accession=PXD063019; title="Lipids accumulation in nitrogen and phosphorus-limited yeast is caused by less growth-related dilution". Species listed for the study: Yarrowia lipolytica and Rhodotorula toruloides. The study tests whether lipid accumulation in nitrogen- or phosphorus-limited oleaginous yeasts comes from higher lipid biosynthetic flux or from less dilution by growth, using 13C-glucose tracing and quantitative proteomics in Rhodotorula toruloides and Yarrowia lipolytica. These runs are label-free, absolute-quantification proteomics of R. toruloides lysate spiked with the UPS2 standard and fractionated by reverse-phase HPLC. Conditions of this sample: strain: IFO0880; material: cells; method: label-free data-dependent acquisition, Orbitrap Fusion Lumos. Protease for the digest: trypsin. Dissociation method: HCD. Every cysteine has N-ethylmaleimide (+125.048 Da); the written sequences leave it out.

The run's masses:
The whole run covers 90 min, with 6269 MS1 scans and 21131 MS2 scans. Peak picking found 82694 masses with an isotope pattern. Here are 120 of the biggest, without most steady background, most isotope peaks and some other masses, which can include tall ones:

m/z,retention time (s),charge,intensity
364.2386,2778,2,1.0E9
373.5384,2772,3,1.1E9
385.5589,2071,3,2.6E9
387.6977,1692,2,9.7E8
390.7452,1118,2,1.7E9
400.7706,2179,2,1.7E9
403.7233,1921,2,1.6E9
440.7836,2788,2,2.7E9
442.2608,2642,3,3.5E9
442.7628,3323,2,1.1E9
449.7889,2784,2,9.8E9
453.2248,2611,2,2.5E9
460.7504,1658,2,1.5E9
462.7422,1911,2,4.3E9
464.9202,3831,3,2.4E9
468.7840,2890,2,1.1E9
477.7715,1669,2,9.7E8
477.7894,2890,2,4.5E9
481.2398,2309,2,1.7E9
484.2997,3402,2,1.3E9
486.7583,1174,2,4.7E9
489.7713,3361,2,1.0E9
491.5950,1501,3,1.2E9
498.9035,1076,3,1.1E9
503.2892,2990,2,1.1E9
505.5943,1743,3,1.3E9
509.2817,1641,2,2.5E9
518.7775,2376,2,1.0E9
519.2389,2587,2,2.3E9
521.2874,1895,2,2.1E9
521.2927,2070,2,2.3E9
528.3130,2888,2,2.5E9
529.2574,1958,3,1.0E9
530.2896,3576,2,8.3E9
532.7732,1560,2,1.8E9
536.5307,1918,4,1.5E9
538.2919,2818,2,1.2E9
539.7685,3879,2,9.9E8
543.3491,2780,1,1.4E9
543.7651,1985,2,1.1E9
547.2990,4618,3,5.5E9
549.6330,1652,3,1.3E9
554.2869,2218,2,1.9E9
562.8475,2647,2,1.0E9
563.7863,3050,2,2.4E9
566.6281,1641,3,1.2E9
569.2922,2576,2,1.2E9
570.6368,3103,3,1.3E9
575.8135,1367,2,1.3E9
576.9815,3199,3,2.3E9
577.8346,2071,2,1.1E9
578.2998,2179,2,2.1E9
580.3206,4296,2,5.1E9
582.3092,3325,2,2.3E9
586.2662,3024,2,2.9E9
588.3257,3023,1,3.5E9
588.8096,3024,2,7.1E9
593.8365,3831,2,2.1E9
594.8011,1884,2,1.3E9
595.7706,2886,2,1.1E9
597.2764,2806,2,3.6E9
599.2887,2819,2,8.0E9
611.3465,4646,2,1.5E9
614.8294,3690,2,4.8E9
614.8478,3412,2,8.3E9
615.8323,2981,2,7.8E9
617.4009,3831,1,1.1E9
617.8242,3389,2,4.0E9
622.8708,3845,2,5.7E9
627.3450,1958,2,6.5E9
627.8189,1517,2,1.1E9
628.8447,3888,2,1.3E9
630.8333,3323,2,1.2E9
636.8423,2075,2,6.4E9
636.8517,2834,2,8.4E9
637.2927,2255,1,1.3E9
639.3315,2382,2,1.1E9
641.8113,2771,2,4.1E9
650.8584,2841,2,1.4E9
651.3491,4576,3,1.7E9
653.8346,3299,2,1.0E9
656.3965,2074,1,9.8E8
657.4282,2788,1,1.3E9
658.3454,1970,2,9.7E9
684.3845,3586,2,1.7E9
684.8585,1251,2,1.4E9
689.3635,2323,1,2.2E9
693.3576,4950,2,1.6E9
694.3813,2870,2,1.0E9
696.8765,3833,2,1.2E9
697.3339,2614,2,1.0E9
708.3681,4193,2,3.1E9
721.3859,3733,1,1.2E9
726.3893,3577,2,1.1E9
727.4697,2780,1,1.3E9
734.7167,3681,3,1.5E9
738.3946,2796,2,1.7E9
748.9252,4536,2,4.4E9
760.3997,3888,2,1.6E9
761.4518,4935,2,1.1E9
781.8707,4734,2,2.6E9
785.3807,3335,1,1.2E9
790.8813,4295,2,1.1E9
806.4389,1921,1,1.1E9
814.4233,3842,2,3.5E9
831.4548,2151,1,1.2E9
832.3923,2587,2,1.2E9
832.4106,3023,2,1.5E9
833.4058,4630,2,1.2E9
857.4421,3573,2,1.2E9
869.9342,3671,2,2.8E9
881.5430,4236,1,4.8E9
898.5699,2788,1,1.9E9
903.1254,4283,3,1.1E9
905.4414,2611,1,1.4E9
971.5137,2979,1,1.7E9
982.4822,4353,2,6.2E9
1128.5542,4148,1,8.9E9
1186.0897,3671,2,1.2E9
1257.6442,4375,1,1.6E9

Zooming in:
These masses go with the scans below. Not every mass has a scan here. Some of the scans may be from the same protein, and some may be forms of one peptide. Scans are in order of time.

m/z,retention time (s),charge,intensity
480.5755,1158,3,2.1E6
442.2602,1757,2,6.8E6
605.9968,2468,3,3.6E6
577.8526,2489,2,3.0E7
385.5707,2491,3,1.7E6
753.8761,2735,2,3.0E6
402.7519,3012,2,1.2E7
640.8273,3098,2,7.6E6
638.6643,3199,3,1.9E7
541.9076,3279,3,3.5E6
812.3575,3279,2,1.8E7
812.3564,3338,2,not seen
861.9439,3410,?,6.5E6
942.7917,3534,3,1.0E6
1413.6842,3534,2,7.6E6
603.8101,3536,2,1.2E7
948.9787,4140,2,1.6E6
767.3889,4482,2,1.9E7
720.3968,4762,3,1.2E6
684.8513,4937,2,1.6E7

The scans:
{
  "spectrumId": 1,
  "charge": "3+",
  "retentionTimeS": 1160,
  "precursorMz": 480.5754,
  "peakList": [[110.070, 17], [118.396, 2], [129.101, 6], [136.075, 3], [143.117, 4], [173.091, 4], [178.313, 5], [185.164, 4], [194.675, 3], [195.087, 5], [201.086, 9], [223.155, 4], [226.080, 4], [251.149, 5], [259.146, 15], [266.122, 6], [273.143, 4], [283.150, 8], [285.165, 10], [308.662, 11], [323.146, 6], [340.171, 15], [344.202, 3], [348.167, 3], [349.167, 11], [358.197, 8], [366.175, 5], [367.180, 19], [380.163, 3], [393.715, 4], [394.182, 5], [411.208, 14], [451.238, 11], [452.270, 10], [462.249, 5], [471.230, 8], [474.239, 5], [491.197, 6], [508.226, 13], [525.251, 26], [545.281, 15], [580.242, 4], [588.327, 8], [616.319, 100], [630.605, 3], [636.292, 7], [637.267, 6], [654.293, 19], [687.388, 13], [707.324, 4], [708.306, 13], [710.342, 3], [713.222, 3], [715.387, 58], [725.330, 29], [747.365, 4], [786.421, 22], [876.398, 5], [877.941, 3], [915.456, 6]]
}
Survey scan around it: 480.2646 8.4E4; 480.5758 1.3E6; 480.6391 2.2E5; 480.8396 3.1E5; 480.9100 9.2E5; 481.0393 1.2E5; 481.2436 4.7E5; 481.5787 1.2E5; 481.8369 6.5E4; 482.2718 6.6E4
Candidate: not identified

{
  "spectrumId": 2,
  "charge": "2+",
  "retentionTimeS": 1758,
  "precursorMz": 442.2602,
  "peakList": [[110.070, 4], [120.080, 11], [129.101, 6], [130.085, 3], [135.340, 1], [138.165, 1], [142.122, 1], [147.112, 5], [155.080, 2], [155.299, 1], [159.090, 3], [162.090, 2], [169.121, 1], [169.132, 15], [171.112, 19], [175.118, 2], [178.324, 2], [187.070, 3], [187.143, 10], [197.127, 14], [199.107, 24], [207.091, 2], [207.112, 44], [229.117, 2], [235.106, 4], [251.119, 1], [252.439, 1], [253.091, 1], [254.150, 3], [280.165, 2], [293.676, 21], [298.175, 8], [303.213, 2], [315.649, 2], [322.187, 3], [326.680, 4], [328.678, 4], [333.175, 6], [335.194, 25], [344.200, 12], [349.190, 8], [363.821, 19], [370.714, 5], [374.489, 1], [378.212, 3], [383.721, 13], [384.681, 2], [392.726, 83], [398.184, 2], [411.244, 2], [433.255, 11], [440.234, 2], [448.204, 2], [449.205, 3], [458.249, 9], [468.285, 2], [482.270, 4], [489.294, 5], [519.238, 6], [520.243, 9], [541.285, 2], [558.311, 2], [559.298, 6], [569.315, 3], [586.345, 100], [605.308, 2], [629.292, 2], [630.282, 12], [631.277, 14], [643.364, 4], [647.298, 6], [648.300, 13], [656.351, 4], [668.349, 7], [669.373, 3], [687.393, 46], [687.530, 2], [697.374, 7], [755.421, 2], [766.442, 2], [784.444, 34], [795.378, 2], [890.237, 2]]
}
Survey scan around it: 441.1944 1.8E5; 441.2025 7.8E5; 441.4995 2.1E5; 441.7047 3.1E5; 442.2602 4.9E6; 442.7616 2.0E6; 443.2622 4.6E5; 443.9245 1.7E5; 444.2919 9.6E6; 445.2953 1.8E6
Candidate: VPTPWRK
ID confidence: 99%
Next best: -
Source protein: DEAD/DEAH box helicase domain protein (AAT19DRAFT_9539, A0A2T0A2I0)
Peaks accounted for: 129.101 (y1-H2O) | 130.085 (y1-NH3) | 147.112 (y1) | 159.090 (W immonium) | 169.132 (a2) | 171.112 (int PT-CO) | 197.127 (b2) | 199.107 (int PT) | 280.165 (b3-H2O) | 293.676 (y4++) | 298.175 (b3) | 303.213 (y2) | 335.194 (y5-H2O++) | 344.200 (y5++) | 383.721 (y6-H2O++) | 392.726 (y6++) | 433.255 (p-H2O++) | 489.294 (y3) | 541.285 (int TPWR) | 569.315 (y4-NH3) | 586.345 (y4) | 687.393 (y5) | 784.444 (y6)

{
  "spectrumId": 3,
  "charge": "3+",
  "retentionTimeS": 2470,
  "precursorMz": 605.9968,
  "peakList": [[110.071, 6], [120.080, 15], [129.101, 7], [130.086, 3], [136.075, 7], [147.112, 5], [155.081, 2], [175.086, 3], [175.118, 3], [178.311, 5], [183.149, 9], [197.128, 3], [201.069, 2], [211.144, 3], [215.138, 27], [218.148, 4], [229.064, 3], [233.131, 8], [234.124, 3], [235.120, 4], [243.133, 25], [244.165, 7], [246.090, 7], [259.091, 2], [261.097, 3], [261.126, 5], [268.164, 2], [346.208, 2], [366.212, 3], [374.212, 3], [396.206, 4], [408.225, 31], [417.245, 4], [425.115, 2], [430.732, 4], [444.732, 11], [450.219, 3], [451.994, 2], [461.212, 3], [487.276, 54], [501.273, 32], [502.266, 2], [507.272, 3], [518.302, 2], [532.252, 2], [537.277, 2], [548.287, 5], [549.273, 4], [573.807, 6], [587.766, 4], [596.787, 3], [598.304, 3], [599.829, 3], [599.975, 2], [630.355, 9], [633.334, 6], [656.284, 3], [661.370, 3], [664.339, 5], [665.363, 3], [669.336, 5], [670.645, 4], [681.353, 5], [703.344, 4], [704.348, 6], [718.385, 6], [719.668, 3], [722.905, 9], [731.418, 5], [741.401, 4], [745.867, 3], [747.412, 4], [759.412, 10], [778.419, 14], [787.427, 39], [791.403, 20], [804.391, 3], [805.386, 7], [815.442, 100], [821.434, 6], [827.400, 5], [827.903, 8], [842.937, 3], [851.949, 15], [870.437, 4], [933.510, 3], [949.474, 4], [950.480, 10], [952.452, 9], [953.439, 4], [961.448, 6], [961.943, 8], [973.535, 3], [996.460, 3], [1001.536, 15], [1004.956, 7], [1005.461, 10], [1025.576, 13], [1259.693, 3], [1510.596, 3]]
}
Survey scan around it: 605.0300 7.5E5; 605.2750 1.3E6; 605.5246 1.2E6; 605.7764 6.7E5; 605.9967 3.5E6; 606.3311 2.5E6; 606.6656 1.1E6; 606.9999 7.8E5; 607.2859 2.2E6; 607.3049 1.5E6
Candidate: LEEGKPHPIPGLMAQAK
ID confidence: 99%
Next best: -
Source protein: Glycosyl transferase CAP10 domain-containing protein (AAT19DRAFT_10371, A0A2T0A0K5)
Peaks accounted for: 110.071 (H immonium) | 129.101 (y1-H2O) | 130.086 (y1-NH3) | 147.112 (y1) | 155.081 (int PG) | 183.149 (int PI-CO) | 211.144 (int PI) | 215.138 (a2) | 218.148 (y2) | 235.120 (int PH) | 243.133 (b2) | 259.091 (int EE) | 268.164 (int IPG) | 346.208 (y3) | 396.206 (b7++) | 408.225 (y8++) | 417.245 (y4) | 444.732 (b8++) | 501.273 (b9++) | 548.287 (y5) | 598.304 (int PGLMAQ) | 630.355 (y12++) | 661.370 (y6) | 718.385 (y7) | 722.905 (y14++) | 778.419 (y15-H2O++) | 787.427 (y15++) | 791.403 (b7) | 815.442 (y8) | 842.937 (y16-H2O++) | 851.949 (y16++) | 870.437 (b8-H2O) | 1001.536 (b9) | 1025.576 (y10) | 1259.693 (y12)

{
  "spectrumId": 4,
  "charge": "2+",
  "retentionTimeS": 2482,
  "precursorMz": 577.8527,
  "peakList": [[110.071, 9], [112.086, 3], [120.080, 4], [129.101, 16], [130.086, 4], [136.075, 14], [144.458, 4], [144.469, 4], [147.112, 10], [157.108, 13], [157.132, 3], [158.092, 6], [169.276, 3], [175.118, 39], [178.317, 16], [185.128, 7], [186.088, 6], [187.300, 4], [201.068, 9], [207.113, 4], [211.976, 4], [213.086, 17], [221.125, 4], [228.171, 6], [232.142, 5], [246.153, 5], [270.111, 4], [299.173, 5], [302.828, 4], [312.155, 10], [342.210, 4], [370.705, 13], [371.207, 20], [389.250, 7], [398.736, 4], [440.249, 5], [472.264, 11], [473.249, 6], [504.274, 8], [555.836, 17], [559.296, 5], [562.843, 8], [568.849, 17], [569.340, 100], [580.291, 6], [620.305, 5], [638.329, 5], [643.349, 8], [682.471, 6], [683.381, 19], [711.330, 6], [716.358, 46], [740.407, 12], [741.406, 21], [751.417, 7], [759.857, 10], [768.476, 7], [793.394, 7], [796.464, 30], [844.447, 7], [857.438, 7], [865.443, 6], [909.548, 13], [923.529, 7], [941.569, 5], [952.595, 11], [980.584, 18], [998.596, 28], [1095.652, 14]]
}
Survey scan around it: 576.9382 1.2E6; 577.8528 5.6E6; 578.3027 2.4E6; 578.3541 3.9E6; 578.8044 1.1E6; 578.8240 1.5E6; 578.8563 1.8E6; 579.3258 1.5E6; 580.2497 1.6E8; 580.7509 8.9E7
Candidate: RGTASPLILAR
ID confidence: 95%
Next best: -
Source protein: Glycosyl transferase CAP10 domain-containing protein (AAT19DRAFT_10371, A0A2T0A0K5)
Peaks accounted for: 112.086 (R-NH3 immonium) | 157.108 (y1-H2O) | 158.092 (y1-NH3) | 175.118 (y1) | 246.153 (y2) | 342.210 (y3-NH3) | 398.736 (b8++) | 473.249 (b5) | 568.849 (p-H2O++) | 569.340 (p-NH3++) | 683.381 (b7) | 796.464 (b8) | 909.548 (b9) | 941.569 (y9) | 952.595 (a10) | 980.584 (b10) | 998.596 (y10)

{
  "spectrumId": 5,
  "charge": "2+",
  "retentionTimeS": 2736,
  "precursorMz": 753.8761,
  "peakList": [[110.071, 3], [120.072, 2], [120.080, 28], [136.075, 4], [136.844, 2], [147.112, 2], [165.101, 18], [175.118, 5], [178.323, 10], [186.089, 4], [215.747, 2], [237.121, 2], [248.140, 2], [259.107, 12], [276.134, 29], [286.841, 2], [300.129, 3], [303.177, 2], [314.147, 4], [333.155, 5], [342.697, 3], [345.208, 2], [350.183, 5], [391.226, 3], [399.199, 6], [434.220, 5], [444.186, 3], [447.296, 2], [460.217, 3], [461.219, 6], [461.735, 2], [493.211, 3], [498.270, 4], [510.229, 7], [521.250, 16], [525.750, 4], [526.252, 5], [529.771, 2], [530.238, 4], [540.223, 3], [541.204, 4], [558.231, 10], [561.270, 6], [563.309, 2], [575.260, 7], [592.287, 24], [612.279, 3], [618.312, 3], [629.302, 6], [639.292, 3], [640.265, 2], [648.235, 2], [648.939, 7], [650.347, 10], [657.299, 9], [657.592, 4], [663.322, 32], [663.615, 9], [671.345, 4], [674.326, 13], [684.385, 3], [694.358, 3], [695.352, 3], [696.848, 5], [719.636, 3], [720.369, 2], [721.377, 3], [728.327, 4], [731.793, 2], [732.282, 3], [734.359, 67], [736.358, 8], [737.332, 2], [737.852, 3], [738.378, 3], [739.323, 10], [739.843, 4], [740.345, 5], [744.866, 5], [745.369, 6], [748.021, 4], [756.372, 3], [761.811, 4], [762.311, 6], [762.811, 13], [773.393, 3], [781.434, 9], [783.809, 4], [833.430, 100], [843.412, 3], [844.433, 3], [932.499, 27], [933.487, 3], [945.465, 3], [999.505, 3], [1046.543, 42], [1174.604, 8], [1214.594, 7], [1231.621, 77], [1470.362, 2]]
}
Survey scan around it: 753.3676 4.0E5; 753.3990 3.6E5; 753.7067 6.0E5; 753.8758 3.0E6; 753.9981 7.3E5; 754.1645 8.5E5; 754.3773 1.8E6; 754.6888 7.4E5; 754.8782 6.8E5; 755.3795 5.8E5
Candidate: FQGQNVVAAASMQR
ID confidence: 99%
Next best: -
Source protein: FGENESH: predicted gene_12.71 protein (FGENESH: predicted gene_12.71, A0A0K3CNK4)
Peaks accounted for: 120.080 (F immonium) | 175.118 (y1) | 186.089 (int QG) | 248.140 (a2) | 259.107 (b2-NH3) | 276.134 (b2) | 300.129 (int GQN) | 303.177 (y2) | 314.147 (int QGQ) | 333.155 (b3) | 399.199 (int GQNV) | 434.220 (y3) | 444.186 (b4-NH3) | 461.219 (b4) | 521.250 (y4) | 558.231 (b5-NH3) | 575.260 (b5) | 592.287 (y5) | 657.299 (b6-NH3) | 663.322 (y6) | 671.345 (y13-H2O++) | 674.326 (b6) | 734.359 (y7) | 744.866 (p-H2O++) | 745.369 (p-NH3++) | 756.372 (b7-NH3) | 773.393 (b7) | 833.430 (y8) | 844.433 (b8) | 932.499 (y9) | 1046.543 (y10) | 1174.604 (y11) | 1214.594 (y12-NH3) | 1231.621 (y12)

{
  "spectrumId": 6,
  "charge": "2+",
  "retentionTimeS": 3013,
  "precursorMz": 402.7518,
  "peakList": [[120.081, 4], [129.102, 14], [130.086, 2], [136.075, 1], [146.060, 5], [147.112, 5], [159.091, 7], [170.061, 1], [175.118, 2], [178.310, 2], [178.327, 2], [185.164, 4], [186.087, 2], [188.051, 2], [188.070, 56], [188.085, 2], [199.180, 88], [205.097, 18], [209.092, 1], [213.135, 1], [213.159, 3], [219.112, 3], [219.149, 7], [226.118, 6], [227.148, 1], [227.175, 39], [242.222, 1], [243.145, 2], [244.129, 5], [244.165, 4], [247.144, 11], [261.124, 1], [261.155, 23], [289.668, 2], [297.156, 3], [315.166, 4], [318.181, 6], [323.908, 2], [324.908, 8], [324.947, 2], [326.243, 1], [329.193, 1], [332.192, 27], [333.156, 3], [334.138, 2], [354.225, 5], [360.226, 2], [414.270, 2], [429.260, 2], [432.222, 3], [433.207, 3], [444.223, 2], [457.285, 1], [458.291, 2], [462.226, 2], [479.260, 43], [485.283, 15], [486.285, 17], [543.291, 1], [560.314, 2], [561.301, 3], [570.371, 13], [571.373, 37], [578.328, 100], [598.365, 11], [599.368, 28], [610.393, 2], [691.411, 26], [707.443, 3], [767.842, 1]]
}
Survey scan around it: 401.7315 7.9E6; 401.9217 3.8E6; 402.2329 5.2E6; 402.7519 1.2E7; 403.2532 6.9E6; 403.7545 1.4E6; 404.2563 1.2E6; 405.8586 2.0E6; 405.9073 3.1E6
Candidate: LLVFANK
ID confidence: 98%
Next best: -
Source protein: ADP-ribosylation factor (FGENESH: predicted gene_11.203, A0A061B372)
Peaks accounted for: 120.081 (F immonium) | 129.102 (y1-H2O) | 130.086 (y1-NH3) | 147.112 (y1) | 185.164 (int LV-CO) | 186.087 (int AN) | 199.180 (a2) | 213.159 (int LV) | 219.112 (int FA) | 219.149 (int VF-CO) | 227.175 (b2) | 243.145 (y2-H2O) | 244.129 (y2-NH3) | 247.144 (int VF) | 261.155 (y2) | 289.668 (y5++) | 315.166 (y3-NH3) | 318.181 (int VFA) | 326.243 (b3) | 332.192 (y3) | 333.156 (int FAN) | 360.226 (int LVF) | 432.222 (int VFAN) | 479.260 (y4) | 561.301 (y5-NH3) | 578.328 (y5) | 691.411 (y6)

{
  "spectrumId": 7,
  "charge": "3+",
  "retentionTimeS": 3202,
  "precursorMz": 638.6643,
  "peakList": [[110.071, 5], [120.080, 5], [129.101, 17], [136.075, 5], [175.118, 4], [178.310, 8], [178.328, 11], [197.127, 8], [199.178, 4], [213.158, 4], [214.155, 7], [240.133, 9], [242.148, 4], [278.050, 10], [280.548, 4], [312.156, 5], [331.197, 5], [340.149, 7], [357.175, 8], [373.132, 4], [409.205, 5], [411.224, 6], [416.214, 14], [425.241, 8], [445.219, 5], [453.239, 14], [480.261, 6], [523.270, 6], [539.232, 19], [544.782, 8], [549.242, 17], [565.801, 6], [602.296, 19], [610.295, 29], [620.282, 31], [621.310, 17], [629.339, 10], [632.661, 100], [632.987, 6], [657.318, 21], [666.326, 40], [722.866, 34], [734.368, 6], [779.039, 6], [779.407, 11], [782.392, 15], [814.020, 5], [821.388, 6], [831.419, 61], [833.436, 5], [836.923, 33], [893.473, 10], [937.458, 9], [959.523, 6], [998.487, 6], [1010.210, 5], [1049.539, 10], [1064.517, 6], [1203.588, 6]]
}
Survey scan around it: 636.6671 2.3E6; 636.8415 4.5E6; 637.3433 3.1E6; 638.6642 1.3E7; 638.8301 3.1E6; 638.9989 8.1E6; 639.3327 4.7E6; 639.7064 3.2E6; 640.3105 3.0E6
Candidate: QLDLIQDEKPETSLER
ID confidence: 99%
Next best: -
Source protein: Uncharacterized protein (AAT19DRAFT_14581, A0A2T0A882)
Peaks accounted for: 175.118 (y1) | 214.155 (a2) | 242.148 (b2) | 340.149 (b3-NH3) | 357.175 (b3) | 416.214 (y7++) | 480.261 (y8++) | 544.782 (y9++) | 602.296 (y10++) | 632.661 (p-H2O+++) | 632.987 (p-NH3+++) | 657.318 (y11-H2O++) | 666.326 (y11++) | 722.866 (y12++) | 734.368 (y6) | 779.407 (y13++) | 831.419 (y7) | 836.923 (y14++) | 937.458 (b8-H2O) | 959.523 (y8) | 1203.588 (y10)

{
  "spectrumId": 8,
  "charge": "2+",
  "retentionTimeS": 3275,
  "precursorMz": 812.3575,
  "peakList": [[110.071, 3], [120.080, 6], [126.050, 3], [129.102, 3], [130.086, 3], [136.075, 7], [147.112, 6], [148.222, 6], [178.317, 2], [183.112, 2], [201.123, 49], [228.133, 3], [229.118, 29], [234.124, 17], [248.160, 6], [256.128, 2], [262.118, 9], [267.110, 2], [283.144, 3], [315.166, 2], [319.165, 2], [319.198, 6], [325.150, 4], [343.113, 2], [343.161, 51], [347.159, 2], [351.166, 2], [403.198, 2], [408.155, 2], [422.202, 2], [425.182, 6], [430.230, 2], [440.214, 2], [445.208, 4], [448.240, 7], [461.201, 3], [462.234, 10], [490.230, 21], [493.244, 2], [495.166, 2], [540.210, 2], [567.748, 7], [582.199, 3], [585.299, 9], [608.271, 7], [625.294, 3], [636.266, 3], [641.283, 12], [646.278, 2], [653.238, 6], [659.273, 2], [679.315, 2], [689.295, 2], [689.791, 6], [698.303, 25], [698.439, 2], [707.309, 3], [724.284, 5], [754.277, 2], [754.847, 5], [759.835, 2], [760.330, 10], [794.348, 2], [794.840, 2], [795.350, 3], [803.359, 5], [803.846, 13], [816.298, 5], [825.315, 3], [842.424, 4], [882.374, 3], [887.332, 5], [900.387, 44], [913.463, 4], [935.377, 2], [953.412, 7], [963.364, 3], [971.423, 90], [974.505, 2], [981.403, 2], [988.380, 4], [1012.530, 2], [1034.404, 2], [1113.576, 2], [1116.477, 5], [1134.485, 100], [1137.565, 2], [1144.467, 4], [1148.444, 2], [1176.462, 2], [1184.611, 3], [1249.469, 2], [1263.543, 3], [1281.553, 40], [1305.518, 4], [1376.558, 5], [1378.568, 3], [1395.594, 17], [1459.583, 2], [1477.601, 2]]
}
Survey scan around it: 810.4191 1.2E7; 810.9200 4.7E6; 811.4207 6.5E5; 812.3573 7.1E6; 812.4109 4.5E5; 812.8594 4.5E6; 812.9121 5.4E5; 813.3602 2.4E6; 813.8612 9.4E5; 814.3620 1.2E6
Candidate: DLNFYASCHEATK
ID confidence: 99%
Next best: -
Source protein: DEAD/DEAH box helicase domain protein (AAT19DRAFT_9539, A0A2T0A2I0)
Peaks accounted for: 110.071 (H immonium) | 120.080 (F immonium) | 129.102 (y1-H2O) | 130.086 (y1-NH3) | 136.075 (Y immonium) | 147.112 (y1) | 201.123 (a2) | 228.133 (int LN) | 229.118 (b2) | 234.124 (int NF-CO) | 248.160 (y2) | 262.118 (int NF) | 267.110 (int HE) | 315.166 (a3) | 319.198 (y3) | 325.150 (b3-H2O) | 343.161 (b3) | 425.182 (int NFY) | 430.230 (y4-H2O) | 448.240 (y4) | 462.234 (a4) | 490.230 (b4) | 495.166 (int CHE) | 567.748 (y9++) | 582.199 (int SCHE) | 585.299 (y5) | 636.266 (b5-NH3) | 641.283 (y10++) | 689.295 (y11-H2O++) | 689.791 (y11-NH3++) | 698.303 (y11++) | 707.309 (b6-NH3) | 754.847 (y12++) | 795.350 (y6-H2O) | 803.359 (p-H2O++) | 803.846 (p-NH3++) | 882.374 (y7-H2O) | 900.387 (y7) | 953.412 (y8-H2O) | 971.423 (y8) | 1116.477 (y9-H2O) | 1134.485 (y9) | 1263.543 (y10-H2O) | 1281.553 (y10) | 1305.518 (b10) | 1376.558 (b11) | 1378.568 (y11-NH3) | 1395.594 (y11) | 1459.583 (b12-H2O) | 1477.601 (b12)

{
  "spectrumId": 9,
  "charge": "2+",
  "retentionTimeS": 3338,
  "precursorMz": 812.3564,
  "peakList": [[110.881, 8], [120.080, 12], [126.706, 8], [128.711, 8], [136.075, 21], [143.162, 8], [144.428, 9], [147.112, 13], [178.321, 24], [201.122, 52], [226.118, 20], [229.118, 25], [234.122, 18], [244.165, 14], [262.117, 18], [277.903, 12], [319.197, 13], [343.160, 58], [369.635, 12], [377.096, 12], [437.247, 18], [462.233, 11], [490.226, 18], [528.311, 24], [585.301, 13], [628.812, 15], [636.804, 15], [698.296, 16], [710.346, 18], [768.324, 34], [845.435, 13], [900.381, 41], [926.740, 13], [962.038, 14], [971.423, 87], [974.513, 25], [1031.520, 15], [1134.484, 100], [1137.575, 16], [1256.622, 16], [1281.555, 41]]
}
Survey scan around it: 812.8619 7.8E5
The same precursor as scan 8. The peaks in common include scan 8's y1, y3, y5, y7, y8, y9, y10 and y11++.
Candidate: DLNFYASCHEATK
ID confidence: 99%
Next best: -
Source protein: DEAD/DEAH box helicase domain protein (AAT19DRAFT_9539, A0A2T0A2I0)
Peaks accounted for: 120.080 (F immonium) | 136.075 (Y immonium) | 147.112 (y1) | 201.122 (a2) | 229.118 (b2) | 234.122 (int NF-CO) | 262.117 (int NF) | 319.197 (y3) | 343.160 (b3) | 462.233 (a4) | 490.226 (b4) | 585.301 (y5) | 698.296 (y11++) | 900.381 (y7) | 971.423 (y8) | 1134.484 (y9) | 1281.555 (y10)

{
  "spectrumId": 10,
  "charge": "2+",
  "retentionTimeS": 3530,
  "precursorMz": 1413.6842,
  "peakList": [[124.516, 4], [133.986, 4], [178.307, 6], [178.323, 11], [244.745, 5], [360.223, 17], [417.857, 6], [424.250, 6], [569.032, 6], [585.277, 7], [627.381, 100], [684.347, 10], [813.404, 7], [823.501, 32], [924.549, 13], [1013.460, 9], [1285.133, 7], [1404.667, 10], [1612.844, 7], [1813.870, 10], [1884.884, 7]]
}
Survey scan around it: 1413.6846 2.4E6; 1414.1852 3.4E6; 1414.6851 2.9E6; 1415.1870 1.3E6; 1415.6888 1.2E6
Candidate: WAQQAVEEAGGSASGGGGSSGATPVPGLGVGK
ID confidence: 90%
Next best: -
Source protein: BY PROTMAP: gi|472582287|gb|EMS19979.1| vacuolar amino acid transporter 4 [Rhodosporidium toruloides NP11] gi|647400192|emb|CDR45461.1| RHTO0S11e00452g1_1 [Rhodosporidium toruloides] (FGENESH: predicted gene_3.14, A0A0K3CAM6)
Peaks accounted for: 360.223 (y4) | 585.277 (b5) | 627.381 (y7) | 684.347 (b6) | 813.404 (b7) | 823.501 (y9) | 924.549 (y10) | 1013.460 (b9) | 1285.133 (y30++) | 1404.667 (p-H2O++) | 1612.844 (y20) | 1813.870 (y23)

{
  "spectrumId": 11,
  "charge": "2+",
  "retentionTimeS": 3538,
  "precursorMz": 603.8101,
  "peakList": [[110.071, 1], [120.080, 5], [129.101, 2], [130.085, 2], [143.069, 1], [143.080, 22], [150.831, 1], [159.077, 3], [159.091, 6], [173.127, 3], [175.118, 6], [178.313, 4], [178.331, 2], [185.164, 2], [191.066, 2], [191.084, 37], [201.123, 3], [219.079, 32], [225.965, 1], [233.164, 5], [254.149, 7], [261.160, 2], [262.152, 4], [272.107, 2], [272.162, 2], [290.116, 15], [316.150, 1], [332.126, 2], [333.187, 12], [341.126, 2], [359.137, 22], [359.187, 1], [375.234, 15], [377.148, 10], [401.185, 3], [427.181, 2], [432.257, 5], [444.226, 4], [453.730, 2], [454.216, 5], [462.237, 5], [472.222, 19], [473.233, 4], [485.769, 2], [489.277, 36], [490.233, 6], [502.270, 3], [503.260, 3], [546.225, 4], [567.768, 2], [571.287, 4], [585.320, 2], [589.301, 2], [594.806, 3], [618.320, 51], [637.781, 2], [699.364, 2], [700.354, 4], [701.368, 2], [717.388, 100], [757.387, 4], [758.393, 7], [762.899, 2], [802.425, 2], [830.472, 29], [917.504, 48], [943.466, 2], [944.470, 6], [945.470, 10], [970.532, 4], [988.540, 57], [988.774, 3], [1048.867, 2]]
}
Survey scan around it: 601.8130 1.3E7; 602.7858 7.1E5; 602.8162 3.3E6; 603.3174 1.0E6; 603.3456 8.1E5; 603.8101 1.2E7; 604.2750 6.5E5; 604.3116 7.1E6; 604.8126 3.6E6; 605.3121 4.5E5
Candidate: SMASIVEGVASR
ID confidence: 99%
Next best: -
Source protein: BY PROTMAP: gi|472582287|gb|EMS19979.1| vacuolar amino acid transporter 4 [Rhodosporidium toruloides NP11] gi|647400192|emb|CDR45461.1| RHTO0S11e00452g1_1 [Rhodosporidium toruloides] (FGENESH: predicted gene_3.14, A0A0K3CAM6)
Peaks accounted for: 159.077 (int AS) | 173.127 (int SI-CO) | 175.118 (y1) | 191.084 (a2) | 201.123 (int SI) | 219.079 (b2) | 254.149 (int ASI-H2O) | 262.152 (y2) | 272.107 (b3-H2O) | 272.162 (int ASI) | 290.116 (b3) | 333.187 (y3) | 359.137 (b4-H2O) | 377.148 (b4) | 432.257 (y4) | 462.237 (a5) | 472.222 (b5-H2O) | 485.769 (y10-H2O++) | 489.277 (y5) | 490.233 (b5) | 571.287 (b6-H2O) | 589.301 (b6) | 594.806 (p-H2O++) | 618.320 (y6) | 717.388 (y7) | 830.472 (y8) | 917.504 (y9) | 945.470 (b10) | 970.532 (y10-H2O) | 988.540 (y10)

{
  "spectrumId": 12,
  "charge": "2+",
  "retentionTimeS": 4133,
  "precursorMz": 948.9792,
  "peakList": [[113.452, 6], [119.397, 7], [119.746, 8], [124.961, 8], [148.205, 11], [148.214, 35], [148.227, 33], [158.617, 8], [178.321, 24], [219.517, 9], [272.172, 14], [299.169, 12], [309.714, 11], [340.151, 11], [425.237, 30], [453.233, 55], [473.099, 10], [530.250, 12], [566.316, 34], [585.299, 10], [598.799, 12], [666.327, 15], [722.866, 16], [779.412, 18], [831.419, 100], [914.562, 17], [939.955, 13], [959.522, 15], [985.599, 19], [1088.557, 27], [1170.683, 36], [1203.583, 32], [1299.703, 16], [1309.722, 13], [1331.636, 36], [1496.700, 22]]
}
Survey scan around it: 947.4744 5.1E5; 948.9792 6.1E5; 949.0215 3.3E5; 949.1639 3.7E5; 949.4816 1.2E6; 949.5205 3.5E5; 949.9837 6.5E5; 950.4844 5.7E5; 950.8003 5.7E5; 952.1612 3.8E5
Relative to scan 7, this peptide measures about 17.03 Da lighter. The peaks in common include that scan's y7, y8, y10, y11++, y12++ and y13++. Shifted by that mass: that scan's b3 to 340.151.
Candidate: (pyro)-QLDLIQDEKPETSLER
ID confidence: 90%
Next best: -
Source protein: Uncharacterized protein (AAT19DRAFT_14581, A0A2T0A882)
Peaks accounted for: 340.151 (b3) | 425.237 (a4) | 453.233 (b4) | 566.316 (b5) | 666.327 (y11++) | 722.866 (y12++) | 779.412 (y13++) | 831.419 (y7) | 959.522 (y8) | 1088.557 (y9) | 1203.583 (y10) | 1331.636 (y11)

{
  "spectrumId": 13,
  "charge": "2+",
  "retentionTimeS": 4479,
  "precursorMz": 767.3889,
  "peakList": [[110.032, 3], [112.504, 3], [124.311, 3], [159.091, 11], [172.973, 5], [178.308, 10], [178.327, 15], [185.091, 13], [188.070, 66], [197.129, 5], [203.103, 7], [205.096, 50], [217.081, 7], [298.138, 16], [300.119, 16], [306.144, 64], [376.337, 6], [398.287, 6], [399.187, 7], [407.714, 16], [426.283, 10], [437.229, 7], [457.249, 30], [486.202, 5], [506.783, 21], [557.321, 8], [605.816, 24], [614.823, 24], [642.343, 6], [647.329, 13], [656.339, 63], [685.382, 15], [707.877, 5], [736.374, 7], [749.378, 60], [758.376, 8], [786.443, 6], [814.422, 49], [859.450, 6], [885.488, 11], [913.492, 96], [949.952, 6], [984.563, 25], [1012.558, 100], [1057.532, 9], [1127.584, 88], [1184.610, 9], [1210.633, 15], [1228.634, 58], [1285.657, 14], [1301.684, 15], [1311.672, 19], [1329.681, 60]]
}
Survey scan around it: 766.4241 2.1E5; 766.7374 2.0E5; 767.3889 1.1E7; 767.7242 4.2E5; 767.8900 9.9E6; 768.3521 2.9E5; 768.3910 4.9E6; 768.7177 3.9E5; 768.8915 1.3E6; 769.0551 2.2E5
Candidate: RIGVMQEVVDTTW
ID confidence: 99%
Next best: -
Source protein: Glycosyl transferase CAP10 domain-containing protein (AAT19DRAFT_10371, A0A2T0A0K5)
Peaks accounted for: 159.091 (W immonium) | 185.091 (int TT-H2O) | 203.103 (int TT) | 205.096 (y1) | 217.081 (int DT) | 306.144 (y2) | 398.287 (a4) | 407.714 (b7++) | 426.283 (b4) | 457.249 (b8++) | 506.783 (b9++) | 557.321 (b5) | 605.816 (b11-H2O++) | 614.823 (b11++) | 656.339 (b12-H2O++) | 685.382 (b6) | 758.376 (p-H2O++) | 814.422 (b7) | 913.492 (b8) | 984.563 (a9) | 1012.558 (b9) | 1127.584 (b10) | 1210.633 (b11-H2O) | 1228.634 (b11) | 1301.684 (a12) | 1311.672 (b12-H2O) | 1329.681 (b12)

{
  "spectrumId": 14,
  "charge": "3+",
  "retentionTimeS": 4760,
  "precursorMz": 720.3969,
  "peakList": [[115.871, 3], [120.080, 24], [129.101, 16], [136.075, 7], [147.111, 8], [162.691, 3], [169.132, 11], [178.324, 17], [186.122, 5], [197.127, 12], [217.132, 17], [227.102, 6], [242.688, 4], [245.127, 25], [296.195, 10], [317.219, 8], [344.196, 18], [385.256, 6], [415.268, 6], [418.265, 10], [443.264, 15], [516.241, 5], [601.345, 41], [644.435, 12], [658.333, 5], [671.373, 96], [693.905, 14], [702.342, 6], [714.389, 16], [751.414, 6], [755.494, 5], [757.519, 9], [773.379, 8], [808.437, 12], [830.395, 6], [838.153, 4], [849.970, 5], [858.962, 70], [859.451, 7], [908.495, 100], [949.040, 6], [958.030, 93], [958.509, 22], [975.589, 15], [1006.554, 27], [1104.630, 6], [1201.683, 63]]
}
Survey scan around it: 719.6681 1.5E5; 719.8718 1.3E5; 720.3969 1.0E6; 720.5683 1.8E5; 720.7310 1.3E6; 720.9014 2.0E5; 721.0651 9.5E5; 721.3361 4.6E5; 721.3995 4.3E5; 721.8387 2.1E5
Candidate: FPVVTNDGKPESMIILTGLK
ID confidence: 99%
Next best: -
Source protein: histone acetyltransferase (AAT19DRAFT_13098, A0A2T0ADI4)
Peaks accounted for: 120.080 (F immonium) | 129.101 (y1-H2O) | 147.111 (y1) | 169.132 (int PV-CO) | 186.122 (int GK) | 197.127 (int PV) | 217.132 (a2) | 227.102 (int PE) | 245.127 (b2) | 296.195 (int PVV) | 317.219 (y3) | 344.196 (b3) | 415.268 (a4) | 418.265 (y4) | 443.264 (b4) | 601.345 (y11++) | 644.435 (y6) | 671.373 (y19+++) | 693.905 (y13++) | 714.389 (p-H2O+++) | 751.414 (y14++) | 757.519 (y7) | 773.379 (b7) | 808.437 (y15++) | 830.395 (b8) | 858.962 (y16++) | 908.495 (y17++) | 958.030 (y18++) | 975.589 (y9) | 1006.554 (y19++) | 1104.630 (y10) | 1201.683 (y11)

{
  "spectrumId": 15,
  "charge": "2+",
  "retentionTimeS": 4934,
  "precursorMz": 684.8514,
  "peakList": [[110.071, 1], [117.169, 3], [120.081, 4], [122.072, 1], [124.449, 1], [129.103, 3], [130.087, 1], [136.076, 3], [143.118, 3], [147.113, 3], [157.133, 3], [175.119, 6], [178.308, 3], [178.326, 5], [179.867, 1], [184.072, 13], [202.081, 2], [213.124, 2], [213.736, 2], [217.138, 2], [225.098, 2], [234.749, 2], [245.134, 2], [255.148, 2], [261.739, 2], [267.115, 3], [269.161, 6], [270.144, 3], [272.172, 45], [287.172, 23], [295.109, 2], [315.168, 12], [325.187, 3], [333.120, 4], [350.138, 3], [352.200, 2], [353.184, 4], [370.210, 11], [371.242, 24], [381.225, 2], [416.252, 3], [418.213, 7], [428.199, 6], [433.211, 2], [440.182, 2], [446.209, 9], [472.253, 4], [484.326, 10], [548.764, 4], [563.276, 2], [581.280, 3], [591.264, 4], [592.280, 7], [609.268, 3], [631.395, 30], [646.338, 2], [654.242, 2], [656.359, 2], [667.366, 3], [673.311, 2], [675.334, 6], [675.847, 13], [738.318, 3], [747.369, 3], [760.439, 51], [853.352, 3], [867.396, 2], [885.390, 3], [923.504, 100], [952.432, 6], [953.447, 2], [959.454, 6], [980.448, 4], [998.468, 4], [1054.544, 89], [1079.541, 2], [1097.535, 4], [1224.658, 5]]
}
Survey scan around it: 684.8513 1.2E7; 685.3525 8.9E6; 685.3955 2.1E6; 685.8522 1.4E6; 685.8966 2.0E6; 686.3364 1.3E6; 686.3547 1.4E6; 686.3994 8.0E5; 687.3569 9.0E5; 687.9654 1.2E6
Candidate: GSGLMYEFLVPR
ID confidence: 99%
Next best: -
Source protein: BY PROTMAP: gi|472586391|gb|EMS23919.1| bud emergence protein 1 [Rhodosporidium toruloides NP11] gi|647397521|emb|CDR40593.1| RHTO0S05e05248g1_1 [Rhodosporidium toruloides] (FGENESH: predicted gene_6.327, A0A0K3CCR1)
Peaks accounted for: 120.081 (F immonium) | 136.076 (Y immonium) | 175.119 (y1) | 184.072 (b3-H2O) | 202.081 (b3) | 217.138 (int LM-CO) | 245.134 (int LM) | 255.148 (y2-NH3) | 272.172 (y2) | 287.172 (a4) | 315.168 (b4) | 371.242 (y3) | 418.213 (a5) | 428.199 (b5-H2O) | 440.182 (int YEF) | 446.209 (b5) | 484.326 (y4) | 581.280 (a6) | 591.264 (b6-H2O) | 609.268 (b6) | 631.395 (y5) | 675.847 (p-H2O++) | 738.318 (b7) | 760.439 (y6) | 885.390 (b8) | 923.504 (y7) | 998.468 (b9) | 1054.544 (y8) | 1097.535 (b10) | 1224.658 (y10)

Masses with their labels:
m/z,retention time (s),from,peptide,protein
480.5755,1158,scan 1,unknown,-
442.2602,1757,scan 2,VPTPWRK,DEAD/DEAH box helicase domain protein (A0A2T0A2I0)
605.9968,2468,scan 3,LEEGKPHPIPGLMAQAK,Glycosyl transferase CAP10 domain-containing protein (A0A2T0A0K5)
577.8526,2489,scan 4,RGTASPLILAR,Glycosyl transferase CAP10 domain-containing protein (A0A2T0A0K5)
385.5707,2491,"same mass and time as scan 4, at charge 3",RGTASPLILAR,Glycosyl transferase CAP10 domain-containing protein (A0A2T0A0K5)
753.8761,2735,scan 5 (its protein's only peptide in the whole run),FQGQNVVAAASMQR,FGENESH: predicted gene_12.71 protein (A0A0K3CNK4) (rests on one peptide)
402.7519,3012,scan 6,LLVFANK,ADP-ribosylation factor (A0A061B372)
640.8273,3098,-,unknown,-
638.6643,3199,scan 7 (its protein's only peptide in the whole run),QLDLIQDEKPETSLER,Uncharacterized protein (A0A2T0A882) (rests on one peptide)
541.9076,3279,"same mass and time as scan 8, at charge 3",DLNFYASCHEATK,DEAD/DEAH box helicase domain protein (A0A2T0A2I0)
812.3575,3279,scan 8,DLNFYASCHEATK,DEAD/DEAH box helicase domain protein (A0A2T0A2I0)
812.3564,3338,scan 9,DLNFYASCHEATK,DEAD/DEAH box helicase domain protein (A0A2T0A2I0)
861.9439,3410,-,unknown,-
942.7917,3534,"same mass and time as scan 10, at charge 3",WAQQAVEEAGGSASGGGGSSGATPVPGLGVGK,BY PROTMAP: gi|472582287|gb|EMS19979.1| vacuolar amino acid transporter 4 [Rhodosporidium toruloides NP11] gi|647400192|emb|CDR45461.1| RHTO0S11e00452g1_1 [Rhodosporidium toruloides] (A0A0K3CAM6)
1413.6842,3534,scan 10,WAQQAVEEAGGSASGGGGSSGATPVPGLGVGK,BY PROTMAP: gi|472582287|gb|EMS19979.1| vacuolar amino acid transporter 4 [Rhodosporidium toruloides NP11] gi|647400192|emb|CDR45461.1| RHTO0S11e00452g1_1 [Rhodosporidium toruloides] (A0A0K3CAM6)
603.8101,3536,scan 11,SMASIVEGVASR,BY PROTMAP: gi|472582287|gb|EMS19979.1| vacuolar amino acid transporter 4 [Rhodosporidium toruloides NP11] gi|647400192|emb|CDR45461.1| RHTO0S11e00452g1_1 [Rhodosporidium toruloides] (A0A0K3CAM6)
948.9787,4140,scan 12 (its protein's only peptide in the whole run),(pyro)-QLDLIQDEKPETSLER,Uncharacterized protein (A0A2T0A882) (rests on one peptide)
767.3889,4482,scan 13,RIGVMQEVVDTTW,Glycosyl transferase CAP10 domain-containing protein (A0A2T0A0K5)
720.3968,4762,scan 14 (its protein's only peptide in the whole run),FPVVTNDGKPESMIILTGLK,histone acetyltransferase (A0A2T0ADI4) (rests on one peptide)
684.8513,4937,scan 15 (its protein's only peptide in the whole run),GSGLMYEFLVPR,BY PROTMAP: gi|472586391|gb|EMS23919.1| bud emergence protein 1 [Rhodosporidium toruloides NP11] gi|647397521|emb|CDR40593.1| RHTO0S05e05248g1_1 [Rhodosporidium toruloides] (A0A0K3CCR1) (rests on one peptide)

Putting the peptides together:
- Scans 2, 8 and 9: 2 peptides of DEAD/DEAH box helicase domain protein (AAT19DRAFT_9539, A0A2T0A2I0). These scans cover residues 343-355 and 526-532 of its 616 residues.
- Scans 3, 4 and 13: 3 peptides of Glycosyl transferase CAP10 domain-containing protein (AAT19DRAFT_10371, A0A2T0A0K5). These scans cover residues 121-131, 244-260 and 332-344 of its 792 residues.
- Scans 10 and 11: 2 peptides of BY PROTMAP: gi|472582287|gb|EMS19979.1| vacuolar amino acid transporter 4 [Rhodosporidium toruloides NP11] gi|647400192|emb|CDR45461.1| RHTO0S11e00452g1_1 [Rhodosporidium toruloides] (FGENESH: predicted gene_3.14, A0A0K3CAM6). These scans cover residues 157-188 and 197-208 of its 815 residues.